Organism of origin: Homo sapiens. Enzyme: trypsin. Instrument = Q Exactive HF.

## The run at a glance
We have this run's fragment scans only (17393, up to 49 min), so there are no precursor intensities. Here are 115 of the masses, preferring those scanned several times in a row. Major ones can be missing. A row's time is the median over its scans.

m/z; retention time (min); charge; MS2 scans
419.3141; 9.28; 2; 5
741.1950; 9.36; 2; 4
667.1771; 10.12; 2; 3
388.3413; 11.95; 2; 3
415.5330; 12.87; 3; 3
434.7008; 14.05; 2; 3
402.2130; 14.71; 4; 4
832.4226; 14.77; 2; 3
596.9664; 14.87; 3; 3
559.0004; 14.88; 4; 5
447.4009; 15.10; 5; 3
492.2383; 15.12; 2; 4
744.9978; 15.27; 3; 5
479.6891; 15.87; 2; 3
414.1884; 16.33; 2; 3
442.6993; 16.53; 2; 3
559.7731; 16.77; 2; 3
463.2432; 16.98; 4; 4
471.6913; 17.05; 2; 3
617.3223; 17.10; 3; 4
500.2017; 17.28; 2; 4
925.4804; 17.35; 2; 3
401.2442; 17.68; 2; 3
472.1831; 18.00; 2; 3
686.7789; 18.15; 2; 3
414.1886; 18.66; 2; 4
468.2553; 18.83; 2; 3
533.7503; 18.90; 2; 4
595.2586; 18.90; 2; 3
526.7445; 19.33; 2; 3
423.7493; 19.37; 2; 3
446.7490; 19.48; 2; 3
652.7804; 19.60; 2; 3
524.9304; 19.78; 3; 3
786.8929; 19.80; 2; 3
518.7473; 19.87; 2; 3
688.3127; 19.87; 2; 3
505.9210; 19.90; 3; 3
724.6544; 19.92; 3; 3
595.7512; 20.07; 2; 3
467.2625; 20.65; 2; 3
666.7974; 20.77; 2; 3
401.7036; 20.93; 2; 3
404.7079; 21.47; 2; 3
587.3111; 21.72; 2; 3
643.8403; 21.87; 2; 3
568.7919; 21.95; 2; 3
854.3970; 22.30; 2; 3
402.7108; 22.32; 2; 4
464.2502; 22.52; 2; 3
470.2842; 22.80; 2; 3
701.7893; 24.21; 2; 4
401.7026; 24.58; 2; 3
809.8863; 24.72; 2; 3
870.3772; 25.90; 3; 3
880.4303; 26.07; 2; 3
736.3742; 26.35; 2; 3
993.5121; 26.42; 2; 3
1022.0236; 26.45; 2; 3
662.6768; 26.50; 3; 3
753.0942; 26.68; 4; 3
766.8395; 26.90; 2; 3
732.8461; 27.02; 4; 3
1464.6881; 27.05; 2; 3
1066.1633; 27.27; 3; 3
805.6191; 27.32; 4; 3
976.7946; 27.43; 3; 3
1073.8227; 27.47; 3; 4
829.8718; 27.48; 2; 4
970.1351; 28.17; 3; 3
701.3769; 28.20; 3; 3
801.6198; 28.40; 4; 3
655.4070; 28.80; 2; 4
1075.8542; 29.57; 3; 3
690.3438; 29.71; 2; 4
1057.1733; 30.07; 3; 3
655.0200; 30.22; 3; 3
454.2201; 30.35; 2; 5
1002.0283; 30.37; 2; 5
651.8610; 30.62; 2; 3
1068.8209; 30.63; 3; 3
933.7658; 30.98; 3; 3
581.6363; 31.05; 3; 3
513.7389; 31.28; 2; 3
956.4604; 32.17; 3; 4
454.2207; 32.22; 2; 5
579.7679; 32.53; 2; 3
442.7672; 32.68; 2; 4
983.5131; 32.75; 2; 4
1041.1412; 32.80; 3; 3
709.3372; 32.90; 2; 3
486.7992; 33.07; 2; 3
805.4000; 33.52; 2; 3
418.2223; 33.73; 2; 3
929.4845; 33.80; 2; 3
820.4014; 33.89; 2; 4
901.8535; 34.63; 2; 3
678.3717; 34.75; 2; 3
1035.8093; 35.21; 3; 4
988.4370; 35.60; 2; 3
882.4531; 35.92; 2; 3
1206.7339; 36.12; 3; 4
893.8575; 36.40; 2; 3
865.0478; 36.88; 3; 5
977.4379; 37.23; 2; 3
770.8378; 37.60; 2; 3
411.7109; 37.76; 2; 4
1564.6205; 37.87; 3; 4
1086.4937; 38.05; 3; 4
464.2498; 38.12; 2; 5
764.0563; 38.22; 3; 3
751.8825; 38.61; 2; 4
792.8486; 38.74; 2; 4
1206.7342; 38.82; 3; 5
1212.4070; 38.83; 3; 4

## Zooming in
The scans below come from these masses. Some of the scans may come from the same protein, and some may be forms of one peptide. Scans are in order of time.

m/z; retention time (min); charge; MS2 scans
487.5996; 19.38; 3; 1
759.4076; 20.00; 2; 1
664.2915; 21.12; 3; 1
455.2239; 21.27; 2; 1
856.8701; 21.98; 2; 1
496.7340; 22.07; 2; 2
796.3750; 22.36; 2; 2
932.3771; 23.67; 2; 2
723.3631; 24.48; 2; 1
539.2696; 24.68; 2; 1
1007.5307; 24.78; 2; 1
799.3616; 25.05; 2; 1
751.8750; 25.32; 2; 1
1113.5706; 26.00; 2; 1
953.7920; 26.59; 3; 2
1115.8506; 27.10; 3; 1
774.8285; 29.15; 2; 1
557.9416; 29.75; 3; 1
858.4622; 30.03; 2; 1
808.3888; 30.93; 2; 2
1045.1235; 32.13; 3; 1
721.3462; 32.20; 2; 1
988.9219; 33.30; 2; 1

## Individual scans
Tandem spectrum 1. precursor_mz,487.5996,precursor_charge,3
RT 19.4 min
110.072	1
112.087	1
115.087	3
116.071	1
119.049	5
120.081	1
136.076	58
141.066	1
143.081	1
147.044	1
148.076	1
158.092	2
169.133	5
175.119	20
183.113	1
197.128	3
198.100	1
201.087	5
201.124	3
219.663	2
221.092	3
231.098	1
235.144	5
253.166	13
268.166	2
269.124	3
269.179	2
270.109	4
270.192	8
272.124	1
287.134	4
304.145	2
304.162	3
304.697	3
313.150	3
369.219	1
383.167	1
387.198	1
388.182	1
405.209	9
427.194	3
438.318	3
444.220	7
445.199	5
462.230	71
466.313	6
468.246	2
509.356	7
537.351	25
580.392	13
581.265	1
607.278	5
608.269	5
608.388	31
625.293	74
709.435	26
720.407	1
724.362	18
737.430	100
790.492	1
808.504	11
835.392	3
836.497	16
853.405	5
Marked peaks:
mz,ion
175.12,y1
304.16,y2
405.21,y3
462.23,y4
625.29,y5
313.15,y5 2+
724.36,y6
853.41,y7
270.19,b2
466.31,b4
537.35,b5
269.18,b5 2+
608.39,b6
304.70,b6 2+
737.43,b7
369.22,b7 2+
836.50,b8
158.09,y1-NH3
287.13,y2-NH3
387.20,y3-H2O
388.18,y3-NH3
444.22,y4-H2O
445.20,y4-NH3
607.28,y5-H2O
608.27,y5-NH3
304.15,y5-H2O 2+
835.39,y7-H2O
253.17,b2-NH3
720.41,b7-NH3
438.32,a4
509.36,a5
580.39,a6
709.44,a7
808.50,a8
115.09,int AA-CO
143.08,int AA
169.13,int PV-CO
197.13,int PV
201.09,int AE
221.09,int YG
231.10,int TE
268.17,int PVA
272.12,int AAE
468.25,int PVAAE
112.09,imm R-NH3
136.08,imm Y
Ranking:
1. LRPVAAEVYGTER [confident]
Protein: Lactotransferrin (LTF, P02788)

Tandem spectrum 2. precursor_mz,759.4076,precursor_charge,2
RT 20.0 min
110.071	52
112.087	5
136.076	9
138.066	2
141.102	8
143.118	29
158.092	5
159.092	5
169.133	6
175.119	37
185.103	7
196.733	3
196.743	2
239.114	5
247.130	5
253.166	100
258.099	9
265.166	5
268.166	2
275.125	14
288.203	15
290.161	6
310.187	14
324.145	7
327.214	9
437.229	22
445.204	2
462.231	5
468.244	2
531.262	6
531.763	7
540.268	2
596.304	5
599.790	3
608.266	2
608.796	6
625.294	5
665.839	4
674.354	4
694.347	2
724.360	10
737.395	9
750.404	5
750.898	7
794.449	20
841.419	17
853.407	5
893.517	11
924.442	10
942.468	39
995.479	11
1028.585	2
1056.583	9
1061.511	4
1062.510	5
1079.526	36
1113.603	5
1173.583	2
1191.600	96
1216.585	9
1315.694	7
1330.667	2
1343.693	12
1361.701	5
Against scan 1, this peptide measures about 57.02 Da heavier. The peaks in common include scan 1's y1, y4, y5, y6 and y7. Moved by the same mass: that scan's b2 to 327.21, b7 to 794.45, b8 to 893.52.
Marked peaks:
mz,ion
175.12,y1
462.23,y4
625.29,y5
724.36,y6
853.41,y7
924.44,y8
995.48,y9
1191.60,y11
596.30,y11 2+
674.35,y12 2+
327.21,b2
794.45,b7
893.52,b8
1056.58,b9
1113.60,b10
1343.69,b12
158.09,y1-NH3
445.20,y4-NH3
608.27,y5-NH3
1173.58,y11-H2O
1330.67,y12-NH3
665.84,y12-NH3 2+
310.19,b2-NH3
143.12,a1
1028.59,a9
1315.69,a12
750.40,prec-H2O 2+
750.90,prec-NH3 2+
268.17,int PVA
468.24,int PVAAE
112.09,imm R-NH3
136.08,imm Y
Ranking:
1. [+57.0215]-LRPVAAEVYGTER [likely]
Protein: Lactotransferrin (LTF, P02788), if the peptide is right

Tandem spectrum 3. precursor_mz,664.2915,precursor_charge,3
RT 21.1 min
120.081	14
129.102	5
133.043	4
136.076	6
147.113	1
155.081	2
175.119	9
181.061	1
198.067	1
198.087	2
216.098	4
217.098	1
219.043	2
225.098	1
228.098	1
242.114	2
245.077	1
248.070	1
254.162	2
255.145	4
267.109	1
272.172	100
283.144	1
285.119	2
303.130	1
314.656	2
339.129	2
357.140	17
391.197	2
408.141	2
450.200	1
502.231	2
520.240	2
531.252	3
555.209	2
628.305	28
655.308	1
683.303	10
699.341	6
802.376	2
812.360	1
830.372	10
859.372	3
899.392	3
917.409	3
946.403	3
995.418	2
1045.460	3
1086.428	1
Marked peaks:
mz,ion
175.12,y1
272.17,y2
531.25,y5
628.31,y6
314.66,y6 2+
699.34,y7
859.37,y8
946.40,y9
391.20,b3
520.24,b4
683.30,b5
830.37,b6
917.41,b7
1045.46,b8
254.16,y2-H2O
255.15,y2-NH3
502.23,b4-H2O
812.36,b6-H2O
899.39,b7-H2O
450.20,b7-H2O 2+
655.31,a5
802.38,a6
155.08,int PG
198.09,int SQ-H2O
216.10,int SQ
242.11,int PGS
245.08,int DE
248.07,int SC[+57.0215]
285.12,int SQS-H2O
303.13,int SQS
357.14,int PGSD
408.14,int DEY
555.21,int FDEY
120.08,imm F
133.04,imm C(cam)
136.08,imm Y
Ranking:
1. KFDEYFSQSC[+57.0215]APGSDPR [confident]
Protein: Lactotransferrin (LTF, P02788)

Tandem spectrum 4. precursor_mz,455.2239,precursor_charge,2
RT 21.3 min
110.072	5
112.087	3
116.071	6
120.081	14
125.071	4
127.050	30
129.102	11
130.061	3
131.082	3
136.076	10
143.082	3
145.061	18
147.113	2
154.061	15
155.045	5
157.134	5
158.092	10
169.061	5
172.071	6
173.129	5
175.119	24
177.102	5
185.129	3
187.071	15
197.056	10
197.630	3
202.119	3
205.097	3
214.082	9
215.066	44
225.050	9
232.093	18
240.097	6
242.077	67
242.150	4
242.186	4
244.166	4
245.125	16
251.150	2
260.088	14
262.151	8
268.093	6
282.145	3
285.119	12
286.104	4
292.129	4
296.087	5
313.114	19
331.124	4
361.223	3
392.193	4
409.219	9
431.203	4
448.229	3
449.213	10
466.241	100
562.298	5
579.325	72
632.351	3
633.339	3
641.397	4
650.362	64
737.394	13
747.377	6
Marked peaks:
mz,ion
175.12,y1
262.15,y2
409.22,y3
466.24,y4
579.33,y5
650.36,y6
737.39,y7
260.09,b2
331.12,b3
158.09,y1-NH3
245.13,y2-NH3
392.19,y3-NH3
448.23,y4-H2O
449.21,y4-NH3
562.30,y5-NH3
632.35,y6-H2O
633.34,y6-NH3
242.08,b2-H2O
313.11,b3-H2O
145.06,a1
232.09,a2
157.13,int AI-CO
177.10,int GF-CO
185.13,int AI
205.10,int GF
242.15,int AIG
292.13,int GFS
112.09,imm R-NH3
120.08,imm F
Ranking:
1. [+57.0215]-DSAIGFSR [probable]
Protein: Lactotransferrin (LTF, P02788)

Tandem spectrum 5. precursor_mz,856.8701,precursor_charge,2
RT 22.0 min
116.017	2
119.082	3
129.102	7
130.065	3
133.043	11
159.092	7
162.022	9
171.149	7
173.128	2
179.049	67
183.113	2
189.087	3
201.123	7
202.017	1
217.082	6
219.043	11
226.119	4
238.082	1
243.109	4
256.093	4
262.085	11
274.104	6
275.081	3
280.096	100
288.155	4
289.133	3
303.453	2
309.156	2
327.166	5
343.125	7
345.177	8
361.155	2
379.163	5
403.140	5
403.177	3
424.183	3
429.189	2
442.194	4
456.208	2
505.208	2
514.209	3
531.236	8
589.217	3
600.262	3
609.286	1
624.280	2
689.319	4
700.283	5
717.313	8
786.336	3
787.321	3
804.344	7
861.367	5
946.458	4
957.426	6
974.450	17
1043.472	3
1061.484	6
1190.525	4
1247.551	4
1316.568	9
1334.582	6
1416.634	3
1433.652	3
Marked peaks:
mz,ion
179.05,y1
280.10,y2
379.16,y3
289.13,b2
403.18,b3
531.24,b4
717.31,b5
804.34,b6
861.37,b7
974.45,b8
1061.48,b9
1190.53,b10
1247.55,b11
624.28,b11 2+
1334.58,b12
1433.65,b13
262.09,y2-H2O
361.16,y3-H2O
505.21,y5-H2O
514.21,b4-NH3
700.28,b5-NH3
786.34,b6-H2O
787.32,b6-NH3
957.43,b8-NH3
1043.47,b9-H2O
1316.57,b12-H2O
1416.63,b13-NH3
689.32,a5
946.46,a8
173.13,int LS-CO
183.11,int LS-H2O
189.09,int SE-CO
201.12,int LS
217.08,int SE
243.11,int NQ
256.09,int SEG-H2O
274.10,int SEG
275.08,int C[+57.0215]N
288.16,int SVT
345.18,int SGLS
403.14,int C[+57.0215]NQ
429.19,int NQW
589.22,int C[+57.0215]NQW
133.04,imm C(cam)
159.09,imm W
Ranking:
1. KC[+57.0215]NQWSGLSEGSVTC[+57.0215] [confident]
Protein: Lactotransferrin (LTF, P02788)

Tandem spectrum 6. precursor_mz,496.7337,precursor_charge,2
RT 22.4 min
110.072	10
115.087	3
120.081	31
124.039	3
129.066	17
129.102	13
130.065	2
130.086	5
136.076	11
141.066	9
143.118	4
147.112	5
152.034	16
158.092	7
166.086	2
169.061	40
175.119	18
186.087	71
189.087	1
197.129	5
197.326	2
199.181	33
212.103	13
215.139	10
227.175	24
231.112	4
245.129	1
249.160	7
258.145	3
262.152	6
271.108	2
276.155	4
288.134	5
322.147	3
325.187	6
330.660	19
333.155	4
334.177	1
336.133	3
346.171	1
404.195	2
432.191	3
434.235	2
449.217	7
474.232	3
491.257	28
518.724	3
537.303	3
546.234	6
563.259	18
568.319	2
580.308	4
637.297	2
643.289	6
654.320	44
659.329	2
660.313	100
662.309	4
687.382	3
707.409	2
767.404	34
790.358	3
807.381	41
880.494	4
Marked peaks: -
Ranking: unknown

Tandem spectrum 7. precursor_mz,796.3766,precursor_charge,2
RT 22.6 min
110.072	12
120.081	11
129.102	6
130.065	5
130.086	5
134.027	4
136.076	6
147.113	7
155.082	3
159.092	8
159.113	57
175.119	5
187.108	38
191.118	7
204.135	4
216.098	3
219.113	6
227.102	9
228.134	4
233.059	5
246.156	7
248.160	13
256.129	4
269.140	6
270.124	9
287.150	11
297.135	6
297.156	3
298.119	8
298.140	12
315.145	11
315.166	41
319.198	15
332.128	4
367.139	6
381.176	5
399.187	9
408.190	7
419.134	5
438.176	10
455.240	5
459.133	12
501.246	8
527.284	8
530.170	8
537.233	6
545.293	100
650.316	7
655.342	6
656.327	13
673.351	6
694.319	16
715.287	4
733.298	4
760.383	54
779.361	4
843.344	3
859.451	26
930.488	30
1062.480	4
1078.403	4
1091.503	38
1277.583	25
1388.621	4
Marked peaks: -
Ranking: not identified

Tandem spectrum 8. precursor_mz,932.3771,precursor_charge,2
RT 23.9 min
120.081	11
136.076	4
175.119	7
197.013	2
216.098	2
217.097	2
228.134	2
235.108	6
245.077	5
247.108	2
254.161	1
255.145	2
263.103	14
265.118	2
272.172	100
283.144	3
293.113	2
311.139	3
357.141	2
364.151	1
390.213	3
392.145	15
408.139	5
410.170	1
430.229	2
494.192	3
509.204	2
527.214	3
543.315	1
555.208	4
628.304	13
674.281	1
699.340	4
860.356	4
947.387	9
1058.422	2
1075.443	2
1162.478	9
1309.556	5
Marked peaks: -
Ranking: no confident match

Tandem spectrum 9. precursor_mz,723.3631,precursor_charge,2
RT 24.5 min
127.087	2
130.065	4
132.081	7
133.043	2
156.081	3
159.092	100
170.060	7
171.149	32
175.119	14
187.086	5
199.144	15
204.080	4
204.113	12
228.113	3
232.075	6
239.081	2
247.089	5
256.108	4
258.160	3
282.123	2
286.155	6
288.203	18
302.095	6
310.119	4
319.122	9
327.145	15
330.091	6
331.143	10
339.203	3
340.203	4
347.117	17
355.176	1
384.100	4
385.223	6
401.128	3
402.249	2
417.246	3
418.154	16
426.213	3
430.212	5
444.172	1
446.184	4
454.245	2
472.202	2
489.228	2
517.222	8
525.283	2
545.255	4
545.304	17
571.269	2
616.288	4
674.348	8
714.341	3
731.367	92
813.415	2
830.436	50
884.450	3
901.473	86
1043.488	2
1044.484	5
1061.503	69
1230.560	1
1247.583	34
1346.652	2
Marked peaks:
mz,ion
175.12,y1
288.20,y2
417.25,y3
545.30,y4
674.35,y5
731.37,y6
830.44,y7
901.47,y8
1061.50,y9
1247.58,y10
1346.65,y11
199.14,b2
385.22,b3
545.26,b4
616.29,b5
714.34,y6-NH3
813.42,y7-NH3
884.45,y8-NH3
1043.49,y9-H2O
1044.48,y9-NH3
1230.56,y10-NH3
171.15,a2
204.08,int C[+57.0215]A-CO
232.08,int C[+57.0215]A
258.16,int VW-CO
286.16,int VW
319.12,int WC[+57.0215]-CO
331.14,int C[+57.0215]AV
347.12,int WC[+57.0215]
418.15,int WC[+57.0215]A
444.17,int GEQE
446.18,int VWC[+57.0215]
517.22,int VWC[+57.0215]A
133.04,imm C(cam)
159.09,imm W
Ranking:
1. VVWC[+57.0215]AVGEQELR [confident]
Protein: Lactotransferrin (LTF, P02788)

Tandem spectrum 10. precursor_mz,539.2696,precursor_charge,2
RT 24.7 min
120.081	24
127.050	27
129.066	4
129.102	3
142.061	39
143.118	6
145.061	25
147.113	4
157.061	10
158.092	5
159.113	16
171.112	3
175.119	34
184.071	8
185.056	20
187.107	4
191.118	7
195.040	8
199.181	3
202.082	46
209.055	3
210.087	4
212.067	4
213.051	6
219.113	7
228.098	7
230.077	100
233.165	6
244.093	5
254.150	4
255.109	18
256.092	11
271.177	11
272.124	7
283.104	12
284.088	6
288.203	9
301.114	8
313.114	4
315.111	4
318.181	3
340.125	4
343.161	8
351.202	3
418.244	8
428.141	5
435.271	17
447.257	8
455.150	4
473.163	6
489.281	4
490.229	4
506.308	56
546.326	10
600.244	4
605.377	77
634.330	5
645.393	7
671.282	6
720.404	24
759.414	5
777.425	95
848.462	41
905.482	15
Marked peaks:
mz,ion
175.12,y1
288.20,y2
435.27,y3
506.31,y4
605.38,y5
720.40,y6
777.43,y7
848.46,y8
905.48,y9
230.08,b2
301.11,b3
473.16,b5
158.09,y1-NH3
271.18,y2-NH3
418.24,y3-NH3
489.28,y4-NH3
759.41,y7-H2O
212.07,b2-H2O
283.10,b3-H2O
340.13,b4-H2O
455.15,b5-H2O
145.06,a1
202.08,a2
129.07,int GA
143.12,int VA-CO
171.11,int VA
191.12,int AF-CO
219.11,int AF
244.09,int AGD
272.12,int GDV
318.18,int VAF
343.16,int AGDV
120.08,imm F
Ranking:
1. [+57.0215]-DGAGDVAFIR [likely]
2. D[+57.0215]GAGDVAFIR [unlikely]
The peaks do not settle the modification site.
Protein: Lactotransferrin (LTF, P02788)

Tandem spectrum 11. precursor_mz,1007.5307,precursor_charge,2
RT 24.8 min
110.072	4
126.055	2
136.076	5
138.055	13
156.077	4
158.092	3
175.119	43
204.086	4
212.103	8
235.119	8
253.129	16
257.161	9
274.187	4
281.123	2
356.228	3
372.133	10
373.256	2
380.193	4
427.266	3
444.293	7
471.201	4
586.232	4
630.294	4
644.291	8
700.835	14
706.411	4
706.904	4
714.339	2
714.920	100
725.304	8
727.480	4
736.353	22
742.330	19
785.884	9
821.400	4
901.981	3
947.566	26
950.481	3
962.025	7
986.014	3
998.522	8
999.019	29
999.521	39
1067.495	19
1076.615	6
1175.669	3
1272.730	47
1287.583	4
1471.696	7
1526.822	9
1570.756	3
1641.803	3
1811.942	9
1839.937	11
Marked peaks:
mz,ion
175.12,y1
274.19,y2
373.26,y3
444.29,y4
727.48,y7
947.57,y9
1076.62,y10
1175.67,y11
1272.73,y12
714.92,y13 2+
901.98,y16 2+
212.10,b2
372.13,b3
471.20,b4
586.23,b5
742.33,b6
1067.50,b9
1287.58,b11
644.29,b11 2+
700.84,b12 2+
1471.70,b13
736.35,b13 2+
1570.76,b14
785.88,b14 2+
1641.80,b15
821.40,b15 2+
1839.94,b17
158.09,y1-NH3
257.16,y2-NH3
356.23,y3-NH3
427.27,y4-NH3
706.41,y13-NH3 2+
1526.82,y14-NH3
950.48,y17-NH3 2+
725.30,b6-NH3
714.34,a6
1811.94,a17
998.52,prec-H2O 2+
999.02,prec-NH3 2+
136.08,imm Y
999.52,prec-NH3 2+ M+1
Ranking:
1. PNC[+57.0215]VDRPVEGYLAVAVVR [confident]
Protein: Lactotransferrin (LTF, P02788)

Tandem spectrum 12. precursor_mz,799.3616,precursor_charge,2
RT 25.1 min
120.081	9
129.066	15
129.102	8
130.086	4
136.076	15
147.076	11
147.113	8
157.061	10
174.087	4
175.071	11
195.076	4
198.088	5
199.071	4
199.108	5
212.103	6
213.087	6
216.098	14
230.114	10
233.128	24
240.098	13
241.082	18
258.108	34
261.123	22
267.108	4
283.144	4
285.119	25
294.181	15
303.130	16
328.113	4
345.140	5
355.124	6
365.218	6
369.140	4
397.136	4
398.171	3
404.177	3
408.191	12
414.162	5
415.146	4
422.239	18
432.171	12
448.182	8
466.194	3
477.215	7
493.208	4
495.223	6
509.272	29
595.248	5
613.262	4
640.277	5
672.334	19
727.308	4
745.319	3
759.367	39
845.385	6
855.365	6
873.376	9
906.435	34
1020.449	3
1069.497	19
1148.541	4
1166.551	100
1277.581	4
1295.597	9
Marked peaks:
mz,ion
147.11,y1
294.18,y2
365.22,y3
422.24,y4
509.27,y5
672.33,y6
759.37,y7
906.44,y8
1069.50,y9
1166.55,y10
1295.60,y11
175.07,b2
303.13,b3
432.17,b4
129.10,y1-H2O
130.09,y1-NH3
1148.54,y10-H2O
1277.58,y11-H2O
157.06,b2-H2O
285.12,b3-H2O
414.16,b4-H2O
415.15,b4-NH3
147.08,a2
404.18,a4
129.07,int GA
198.09,int SQ-H2O
216.10,int SQ
230.11,int QE-CO
233.13,int PY-CO
240.10,int QE-H2O
258.11,int QE
261.12,int PY
345.14,int SQE
398.17,int YFS
408.19,int PYF
495.22,int PYFS
745.32,int PYFSYS
120.08,imm F
136.08,imm Y
Ranking:
1. SSQEPYFSYSGAFK [confident]
Protein: Lactotransferrin (LTF, P02788)

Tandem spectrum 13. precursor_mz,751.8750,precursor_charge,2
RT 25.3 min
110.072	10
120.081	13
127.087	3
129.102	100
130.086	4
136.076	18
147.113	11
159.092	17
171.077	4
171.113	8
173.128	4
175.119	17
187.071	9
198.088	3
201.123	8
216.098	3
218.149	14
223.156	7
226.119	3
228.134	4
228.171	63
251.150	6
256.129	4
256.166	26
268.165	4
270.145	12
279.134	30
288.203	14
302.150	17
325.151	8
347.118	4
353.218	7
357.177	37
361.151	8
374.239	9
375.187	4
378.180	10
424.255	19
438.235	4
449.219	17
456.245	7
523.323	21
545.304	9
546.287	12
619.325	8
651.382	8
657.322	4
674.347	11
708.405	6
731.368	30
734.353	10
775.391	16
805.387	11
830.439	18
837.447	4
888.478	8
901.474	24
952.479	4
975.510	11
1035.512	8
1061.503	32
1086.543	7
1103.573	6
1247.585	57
Compared with scan 9, this peptide measures about 57.02 Da heavier. Recurring here: scan 9's y2, y4, y5, y6, y7, y8, y9 and y10. Moved by the same mass: that scan's b2 to 256.17.
Marked peaks:
mz,ion
175.12,y1
288.20,y2
545.30,y4
674.35,y5
731.37,y6
830.44,y7
901.47,y8
1061.50,y9
1247.59,y10
256.17,b2
657.32,y5-NH3
129.10,a1
228.17,a2
171.11,int AV
187.07,int GE
228.13,int AVG
347.12,int WC[+57.0215]
357.18,int AVGE
159.09,imm W
Ranking:
1. [+57.0215]-VVWC[+57.0215]AVGEQELR [possible]
Protein: Lactotransferrin (LTF, P02788), if the peptide is right

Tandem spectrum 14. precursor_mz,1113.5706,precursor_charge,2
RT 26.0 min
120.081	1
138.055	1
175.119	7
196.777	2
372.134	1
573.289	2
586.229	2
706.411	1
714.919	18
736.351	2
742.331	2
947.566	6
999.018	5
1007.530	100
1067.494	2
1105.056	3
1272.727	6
Against scan 11, the neutral mass is about 212.08 Da heavier. Shared peaks include scan 11's y1, y9, y12 and y13 2+.
Marked peaks:
mz,ion
175.12,y1
947.57,y9
1272.73,y12
714.92,y13 2+
1007.53,y18 2+
706.41,y13-NH3 2+
999.02,y18-NH3 2+
1105.06,prec-NH3 2+
372.13,int PNC[+57.0215]
586.23,int PNC[+57.0215]VD
742.33,int PNC[+57.0215]VDR
Ranking:
1. PDPNC[+57.0215]VDRPVEGYLAVAVVR [probable]
Protein: Lactotransferrin (LTF, P02788)

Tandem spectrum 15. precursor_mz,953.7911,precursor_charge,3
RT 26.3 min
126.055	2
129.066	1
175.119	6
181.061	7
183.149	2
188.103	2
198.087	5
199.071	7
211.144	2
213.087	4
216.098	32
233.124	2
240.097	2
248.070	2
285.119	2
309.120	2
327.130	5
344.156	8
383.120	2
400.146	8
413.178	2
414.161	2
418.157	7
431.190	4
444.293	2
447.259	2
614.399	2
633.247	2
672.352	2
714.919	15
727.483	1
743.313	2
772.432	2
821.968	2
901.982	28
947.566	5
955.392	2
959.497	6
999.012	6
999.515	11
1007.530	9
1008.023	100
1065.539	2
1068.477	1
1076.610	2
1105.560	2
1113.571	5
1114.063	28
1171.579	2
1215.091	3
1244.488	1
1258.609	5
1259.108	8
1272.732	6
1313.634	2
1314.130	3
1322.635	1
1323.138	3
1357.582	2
Relative to scan 14, the neutral mass is about 633.22 Da heavier. The peaks in common include scan 14's y1, y9, y12 and y13 2+.
Marked peaks:
mz,ion
175.12,y1
444.29,y4
614.40,y6
727.48,y7
947.57,y9
1076.61,y10
1272.73,y12
714.92,y13 2+
772.43,y14 2+
821.97,y15 2+
901.98,y16 2+
959.50,y17 2+
1008.02,y18 2+
1065.54,y19 2+
1114.06,y20 2+
1171.58,y21 2+
1215.09,y22 2+
1258.61,y23 2+
1322.64,y24 2+
216.10,b2
344.16,b3
431.19,b4
633.25,b6
999.01,y18-H2O 2+
999.52,y18-NH3 2+
1313.63,y24-H2O 2+
1314.13,y24-NH3 2+
198.09,b2-H2O
199.07,b2-NH3
327.13,b3-NH3
413.18,b4-H2O
414.16,b4-NH3
188.10,a2
213.09,int DP
418.16,int QSSD
447.26,int YLAV
743.31,int PN[+0.9840]C[+57.0215]VDR
1259.11,y23 2+ M+1
1323.14,y24 2+ M+1
Ranking:
1. SQQSSDPDPN[+0.9840]C[+57.0215]VDRPVEGYLAVAVVR [confident]
Protein: Lactotransferrin (LTF, P02788)

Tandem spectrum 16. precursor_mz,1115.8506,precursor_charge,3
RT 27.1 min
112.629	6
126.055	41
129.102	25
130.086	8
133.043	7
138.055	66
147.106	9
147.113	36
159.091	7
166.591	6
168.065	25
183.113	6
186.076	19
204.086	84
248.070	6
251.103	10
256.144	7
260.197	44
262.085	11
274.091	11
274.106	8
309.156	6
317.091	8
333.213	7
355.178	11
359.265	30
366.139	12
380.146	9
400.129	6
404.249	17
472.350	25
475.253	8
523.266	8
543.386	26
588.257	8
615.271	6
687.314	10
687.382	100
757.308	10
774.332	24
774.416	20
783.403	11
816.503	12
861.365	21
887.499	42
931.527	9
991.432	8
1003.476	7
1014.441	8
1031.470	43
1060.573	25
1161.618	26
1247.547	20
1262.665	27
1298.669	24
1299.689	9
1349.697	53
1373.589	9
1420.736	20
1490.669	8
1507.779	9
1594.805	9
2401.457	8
Marked peaks:
mz,ion
147.11,y1
260.20,y2
359.27,y3
472.35,y4
543.39,y5
816.50,y7
931.53,y8
1060.57,y9
1161.62,y10
1262.67,y11
1349.70,y12
1420.74,y13
1507.78,y14
1594.81,y15
588.26,b4
774.33,b5
861.37,b6
1031.47,b8
1247.55,b10
1490.67,b13
129.10,y1-H2O
130.09,y1-NH3
757.31,b5-NH3
1014.44,b8-NH3
615.27,b10-H2O 2+
1373.59,b12-H2O
1003.48,a8
248.07,int C[+57.0215]S
262.09,int TC[+57.0215]
274.11,int SEG
133.04,imm C(cam)
159.09,imm W
Ranking:
1. [+57.0215]-KC[+57.0215]NQWSGLSEGSVTC[+57.0215]SSASTTEDC[+57.0215]IALVLK [likely]
Protein: Lactotransferrin (LTF, P02788), if the peptide is right

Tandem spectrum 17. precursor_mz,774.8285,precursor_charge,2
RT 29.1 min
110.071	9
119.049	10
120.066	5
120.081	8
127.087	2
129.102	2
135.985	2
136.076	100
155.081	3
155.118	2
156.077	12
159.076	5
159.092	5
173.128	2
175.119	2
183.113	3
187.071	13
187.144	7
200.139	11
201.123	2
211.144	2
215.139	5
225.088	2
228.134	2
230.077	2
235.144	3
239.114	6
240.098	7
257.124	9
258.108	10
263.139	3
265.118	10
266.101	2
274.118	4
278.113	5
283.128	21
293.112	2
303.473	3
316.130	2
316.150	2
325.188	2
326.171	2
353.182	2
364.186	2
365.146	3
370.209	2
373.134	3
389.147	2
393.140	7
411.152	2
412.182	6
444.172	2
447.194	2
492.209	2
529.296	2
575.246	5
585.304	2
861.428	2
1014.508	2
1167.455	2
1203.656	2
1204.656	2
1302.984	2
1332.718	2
Marked peaks:
mz,ion
120.07,y1
283.13,y2
187.07,b2
258.11,b3
373.13,b4
444.17,b5
1167.46,b12
265.12,y2-H2O
364.19,y3-H2O
240.10,b3-H2O
159.08,a2
173.13,int SL-CO
183.11,int SL-H2O
201.12,int SL
230.08,int DGG
235.14,int YV-CO
263.14,int YV
278.11,int GGY
316.15,int SLD
389.15,int ADAM
393.14,int DGGY
136.08,imm Y
Ranking:
1. GEADAMSLDGGYVYT [confident]
Protein: Lactotransferrin (LTF, P02788)

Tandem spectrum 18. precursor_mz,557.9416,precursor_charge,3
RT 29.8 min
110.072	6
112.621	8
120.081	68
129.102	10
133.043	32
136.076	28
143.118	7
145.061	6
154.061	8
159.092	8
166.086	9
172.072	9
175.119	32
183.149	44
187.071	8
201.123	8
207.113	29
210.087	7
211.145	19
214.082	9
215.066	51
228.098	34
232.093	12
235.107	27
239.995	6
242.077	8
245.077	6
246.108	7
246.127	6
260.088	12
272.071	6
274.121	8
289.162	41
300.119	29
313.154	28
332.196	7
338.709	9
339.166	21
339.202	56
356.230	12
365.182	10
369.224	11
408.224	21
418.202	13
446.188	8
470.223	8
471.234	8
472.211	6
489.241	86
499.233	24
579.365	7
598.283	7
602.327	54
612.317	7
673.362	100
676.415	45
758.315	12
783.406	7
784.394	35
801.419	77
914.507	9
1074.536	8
Marked peaks:
mz,ion
175.12,y1
289.16,y2
418.20,y3
489.24,y4
602.33,y5
673.36,y6
801.42,y7
914.51,y8
1074.54,y9
260.09,b2
470.22,b4
598.28,b5
758.32,b6
471.23,y4-H2O
472.21,y4-NH3
783.41,y7-H2O
784.39,y7-NH3
242.08,b2-H2O
145.06,a1
232.09,a2
183.15,int PI-CO
211.15,int PI
246.13,int C[+57.0215]I-CO
274.12,int C[+57.0215]I
339.20,int PIQ
499.23,int PIQC[+57.0215]
612.32,int PIQC[+57.0215]I
133.04,imm C(cam)
Ranking:
1. [+57.0215]-DSPIQC[+57.0215]IQAIAENR [likely]
Protein: Lactotransferrin (LTF, P02788), if the peptide is right

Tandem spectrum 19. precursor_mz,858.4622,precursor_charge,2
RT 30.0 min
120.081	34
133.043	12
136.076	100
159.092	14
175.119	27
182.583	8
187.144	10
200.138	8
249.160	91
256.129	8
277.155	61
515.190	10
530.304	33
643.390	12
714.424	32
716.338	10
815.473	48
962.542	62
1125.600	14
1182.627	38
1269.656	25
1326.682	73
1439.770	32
Marked peaks:
mz,ion
175.12,y1
530.30,y4
643.39,y5
714.42,y6
815.47,y7
962.54,y8
1125.60,y9
1182.63,y10
1269.66,y11
1326.68,y12
1439.77,y13
277.16,b2
249.16,a2
120.08,imm F
136.08,imm Y
Ranking:
1. LYLGSGYFTAIQNLR [confident]
Protein: Lactotransferrin (LTF, P02788)

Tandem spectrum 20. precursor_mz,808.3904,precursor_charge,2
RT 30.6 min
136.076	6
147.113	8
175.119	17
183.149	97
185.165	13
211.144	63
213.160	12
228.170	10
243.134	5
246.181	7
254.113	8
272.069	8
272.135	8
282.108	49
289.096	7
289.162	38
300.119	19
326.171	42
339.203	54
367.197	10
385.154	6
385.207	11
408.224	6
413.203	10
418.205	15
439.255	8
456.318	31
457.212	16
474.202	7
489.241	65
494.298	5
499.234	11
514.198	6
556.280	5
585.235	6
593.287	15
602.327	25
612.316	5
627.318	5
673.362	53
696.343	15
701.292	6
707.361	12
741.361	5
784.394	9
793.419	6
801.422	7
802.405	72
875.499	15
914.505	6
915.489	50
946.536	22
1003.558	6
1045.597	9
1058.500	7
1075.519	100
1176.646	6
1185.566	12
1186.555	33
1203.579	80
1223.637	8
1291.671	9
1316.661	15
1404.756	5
Marked peaks:
mz,ion
175.12,y1
289.16,y2
418.21,y3
489.24,y4
602.33,y5
673.36,y6
802.41,y7
915.49,y8
1075.52,y9
1203.58,y10
1316.66,y11
707.36,y12 2+
300.12,b3
413.20,b4
701.29,b6
272.14,y2-NH3
784.39,y7-H2O
1058.50,y9-NH3
1185.57,y10-H2O
1186.56,y10-NH3
593.29,y10-H2O 2+
282.11,b3-H2O
385.21,a4
183.15,int PI-CO
211.14,int PI
243.13,int IQ[+0.9840]
289.10,int QC[+57.0215]
339.20,int PIQ
474.20,int C[+57.0215]IQ[+0.9840]A
499.23,int PIQC[+57.0215]
612.32,int PIQC[+57.0215]I
741.36,int PIQC[+57.0215]IQ[+0.9840]
Ranking:
1. DSPIQC[+57.0215]IQ[+0.9840]AIAENR [confident]
Protein: Lactotransferrin (LTF, P02788)

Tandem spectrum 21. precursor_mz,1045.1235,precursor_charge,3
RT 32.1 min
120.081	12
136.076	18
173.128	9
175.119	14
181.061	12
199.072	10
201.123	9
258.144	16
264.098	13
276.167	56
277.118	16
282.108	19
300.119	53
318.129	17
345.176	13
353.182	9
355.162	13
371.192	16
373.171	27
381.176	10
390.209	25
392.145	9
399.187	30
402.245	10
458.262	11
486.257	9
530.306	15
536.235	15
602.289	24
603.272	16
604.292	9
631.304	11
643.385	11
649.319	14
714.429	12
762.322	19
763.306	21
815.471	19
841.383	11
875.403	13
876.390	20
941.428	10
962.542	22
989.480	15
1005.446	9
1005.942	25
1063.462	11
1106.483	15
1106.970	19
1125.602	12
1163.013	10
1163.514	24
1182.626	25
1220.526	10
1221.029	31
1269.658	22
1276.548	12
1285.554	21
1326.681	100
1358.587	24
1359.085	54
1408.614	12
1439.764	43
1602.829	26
Marked peaks:
mz,ion
175.12,y1
276.17,y2
603.27,y5
763.31,y6
876.39,y7
989.48,y8
841.38,y13 2+
941.43,y15 2+
1005.94,y16 2+
1063.46,y17 2+
1106.97,y18 2+
1163.51,y19 2+
1221.03,y20 2+
1285.55,y21 2+
1359.09,y22 2+
1408.61,y23 2+
318.13,b3
1276.55,y21-H2O 2+
199.07,b2-H2O
300.12,b3-H2O
399.19,b4-H2O
173.13,int TV-CO
201.12,int TV
277.12,int FE
392.15,int FED
120.08,imm F
136.08,imm Y
Ranking:
1. ESTVFEDLSDEAERDEYELLC[+57.0215]PDN[+0.9840]TR [likely]
Protein: Lactotransferrin (LTF, P02788), if the peptide is right

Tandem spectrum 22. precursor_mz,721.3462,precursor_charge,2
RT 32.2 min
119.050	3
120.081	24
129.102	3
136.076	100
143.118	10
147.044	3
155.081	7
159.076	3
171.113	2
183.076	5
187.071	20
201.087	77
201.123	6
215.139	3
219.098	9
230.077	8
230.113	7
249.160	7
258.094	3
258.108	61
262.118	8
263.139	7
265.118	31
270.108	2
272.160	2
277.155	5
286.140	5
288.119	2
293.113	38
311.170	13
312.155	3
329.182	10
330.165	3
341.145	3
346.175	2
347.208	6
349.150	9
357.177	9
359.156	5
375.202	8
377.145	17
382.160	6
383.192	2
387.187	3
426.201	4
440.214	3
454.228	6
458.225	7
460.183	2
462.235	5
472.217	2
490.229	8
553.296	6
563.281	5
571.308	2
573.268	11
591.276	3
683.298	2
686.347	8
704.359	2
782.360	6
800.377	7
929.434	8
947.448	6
Marked peaks:
mz,ion
219.10,y2
382.16,y3
187.07,b2
258.11,b3
357.18,b4
458.23,b5
571.31,b6
800.38,b9
947.45,b10
201.09,y2-H2O
440.21,b5-H2O
553.30,b6-H2O
929.43,b10-H2O
159.08,a2
230.11,a3
329.18,a4
143.12,int AV-CO
171.11,int AV
201.12,int VT
215.14,int TL
230.08,int DGG
249.16,int IY-CO
262.12,int GGF
265.12,int YE-CO
272.16,int AVT
277.16,int IY
286.14,int DAV
293.11,int YE
312.16,int TLD-H2O
330.17,int TLD
375.20,int GGFI
377.15,int DGGF
387.19,int DAVT
120.08,imm F
136.08,imm Y
Ranking:
1. ADAVTLDGGFIYEA [confident]
Protein: Lactotransferrin (LTF, P02788)

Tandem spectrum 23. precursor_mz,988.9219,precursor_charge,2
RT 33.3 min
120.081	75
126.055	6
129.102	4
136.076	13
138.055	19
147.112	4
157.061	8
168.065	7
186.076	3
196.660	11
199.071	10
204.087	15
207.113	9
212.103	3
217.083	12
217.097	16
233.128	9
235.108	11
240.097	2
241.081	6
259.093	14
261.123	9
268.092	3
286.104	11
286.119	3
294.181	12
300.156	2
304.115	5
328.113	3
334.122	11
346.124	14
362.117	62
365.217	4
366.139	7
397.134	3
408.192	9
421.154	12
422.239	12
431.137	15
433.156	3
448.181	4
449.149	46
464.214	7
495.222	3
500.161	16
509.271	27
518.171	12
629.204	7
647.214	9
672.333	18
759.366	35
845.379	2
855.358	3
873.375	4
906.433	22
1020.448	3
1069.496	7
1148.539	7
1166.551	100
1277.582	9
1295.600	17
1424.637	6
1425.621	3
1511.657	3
Against scan 12, this peptide measures about 379.12 Da heavier. Recurring here: that scan's y4, y5, y6, y7, y8, y9, y10 and y11.
Marked peaks:
mz,ion
147.11,y1
294.18,y2
365.22,y3
422.24,y4
509.27,y5
672.33,y6
759.37,y7
906.43,y8
1069.50,y9
1166.55,y10
1295.60,y11
1424.64,y12
1511.66,y13
129.10,y1-H2O
1148.54,y10-H2O
1277.58,y11-H2O
199.07,int SQ[+0.9840]-H2O
207.11,int FS-CO
217.08,int SQ[+0.9840]
217.10,int FS-H2O
233.13,int PY-CO
235.11,int FS
241.08,int Q[+0.9840]E-H2O
259.09,int Q[+0.9840]E
261.12,int PY
286.10,int SSQ[+0.9840]-H2O
304.12,int SSQ[+0.9840]
328.11,int SQ[+0.9840]E-H2O
346.12,int SQ[+0.9840]E
408.19,int PYF
433.16,int SSQ[+0.9840]E
495.22,int PYFS
120.08,imm F
136.08,imm Y
Ranking:
1. C[+57.0215]AFSSQ[+0.9840]EPYFSYSGAFK [confident]
Protein: Lactotransferrin (LTF, P02788)

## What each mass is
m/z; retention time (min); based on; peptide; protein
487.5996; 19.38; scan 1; LRPVAAEVYGTER; LTF
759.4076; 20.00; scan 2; [+57.0215]-LRPVAAEVYGTER (uncertain); LTF, if the peptide is right
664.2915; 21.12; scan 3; KFDEYFSQSC[+57.0215]APGSDPR; LTF
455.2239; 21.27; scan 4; [+57.0215]-DSAIGFSR; LTF
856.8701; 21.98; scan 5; KC[+57.0215]NQWSGLSEGSVTC[+57.0215]; LTF
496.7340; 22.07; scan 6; no label; -
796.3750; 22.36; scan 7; no label; -
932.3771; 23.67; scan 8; no label; -
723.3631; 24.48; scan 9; VVWC[+57.0215]AVGEQELR; LTF
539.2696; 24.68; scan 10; [+57.0215]-DGAGDVAFIR (site uncertain); LTF
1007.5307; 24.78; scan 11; PNC[+57.0215]VDRPVEGYLAVAVVR; LTF
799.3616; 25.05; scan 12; SSQEPYFSYSGAFK; LTF
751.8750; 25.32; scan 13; [+57.0215]-VVWC[+57.0215]AVGEQELR (uncertain); LTF, if the peptide is right
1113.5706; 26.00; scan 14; PDPNC[+57.0215]VDRPVEGYLAVAVVR; LTF
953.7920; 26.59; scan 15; SQQSSDPDPN[+0.9840]C[+57.0215]VDRPVEGYLAVAVVR; LTF
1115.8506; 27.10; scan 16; [+57.0215]-KC[+57.0215]NQWSGLSEGSVTC[+57.0215]SSASTTEDC[+57.0215]IALVLK (uncertain); LTF, if the peptide is right
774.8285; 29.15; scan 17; GEADAMSLDGGYVYT; LTF
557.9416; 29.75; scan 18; [+57.0215]-DSPIQC[+57.0215]IQAIAENR (uncertain); LTF, if the peptide is right
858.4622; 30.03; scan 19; LYLGSGYFTAIQNLR; LTF
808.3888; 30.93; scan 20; DSPIQC[+57.0215]IQ[+0.9840]AIAENR; LTF
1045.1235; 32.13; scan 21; ESTVFEDLSDEAERDEYELLC[+57.0215]PDN[+0.9840]TR (uncertain); LTF, if the peptide is right
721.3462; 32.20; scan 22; ADAVTLDGGFIYEA; LTF
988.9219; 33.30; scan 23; C[+57.0215]AFSSQ[+0.9840]EPYFSYSGAFK; LTF

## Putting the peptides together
- Scans 1, 3, 4, 5, 9, 10, 11, 12, 14, 15, 17, 19, 20, 22 and 23: 15 peptides of Lactotransferrin (LTF, P02788). These scans cover residues 59-86, 93-105, 200-216, 220-229, 321-328, 337-351, 364-390, 406-420, 436-461 and 503-519 of its 710 residues. Scans 2, 13, 16, 18 and 21 may belong here too.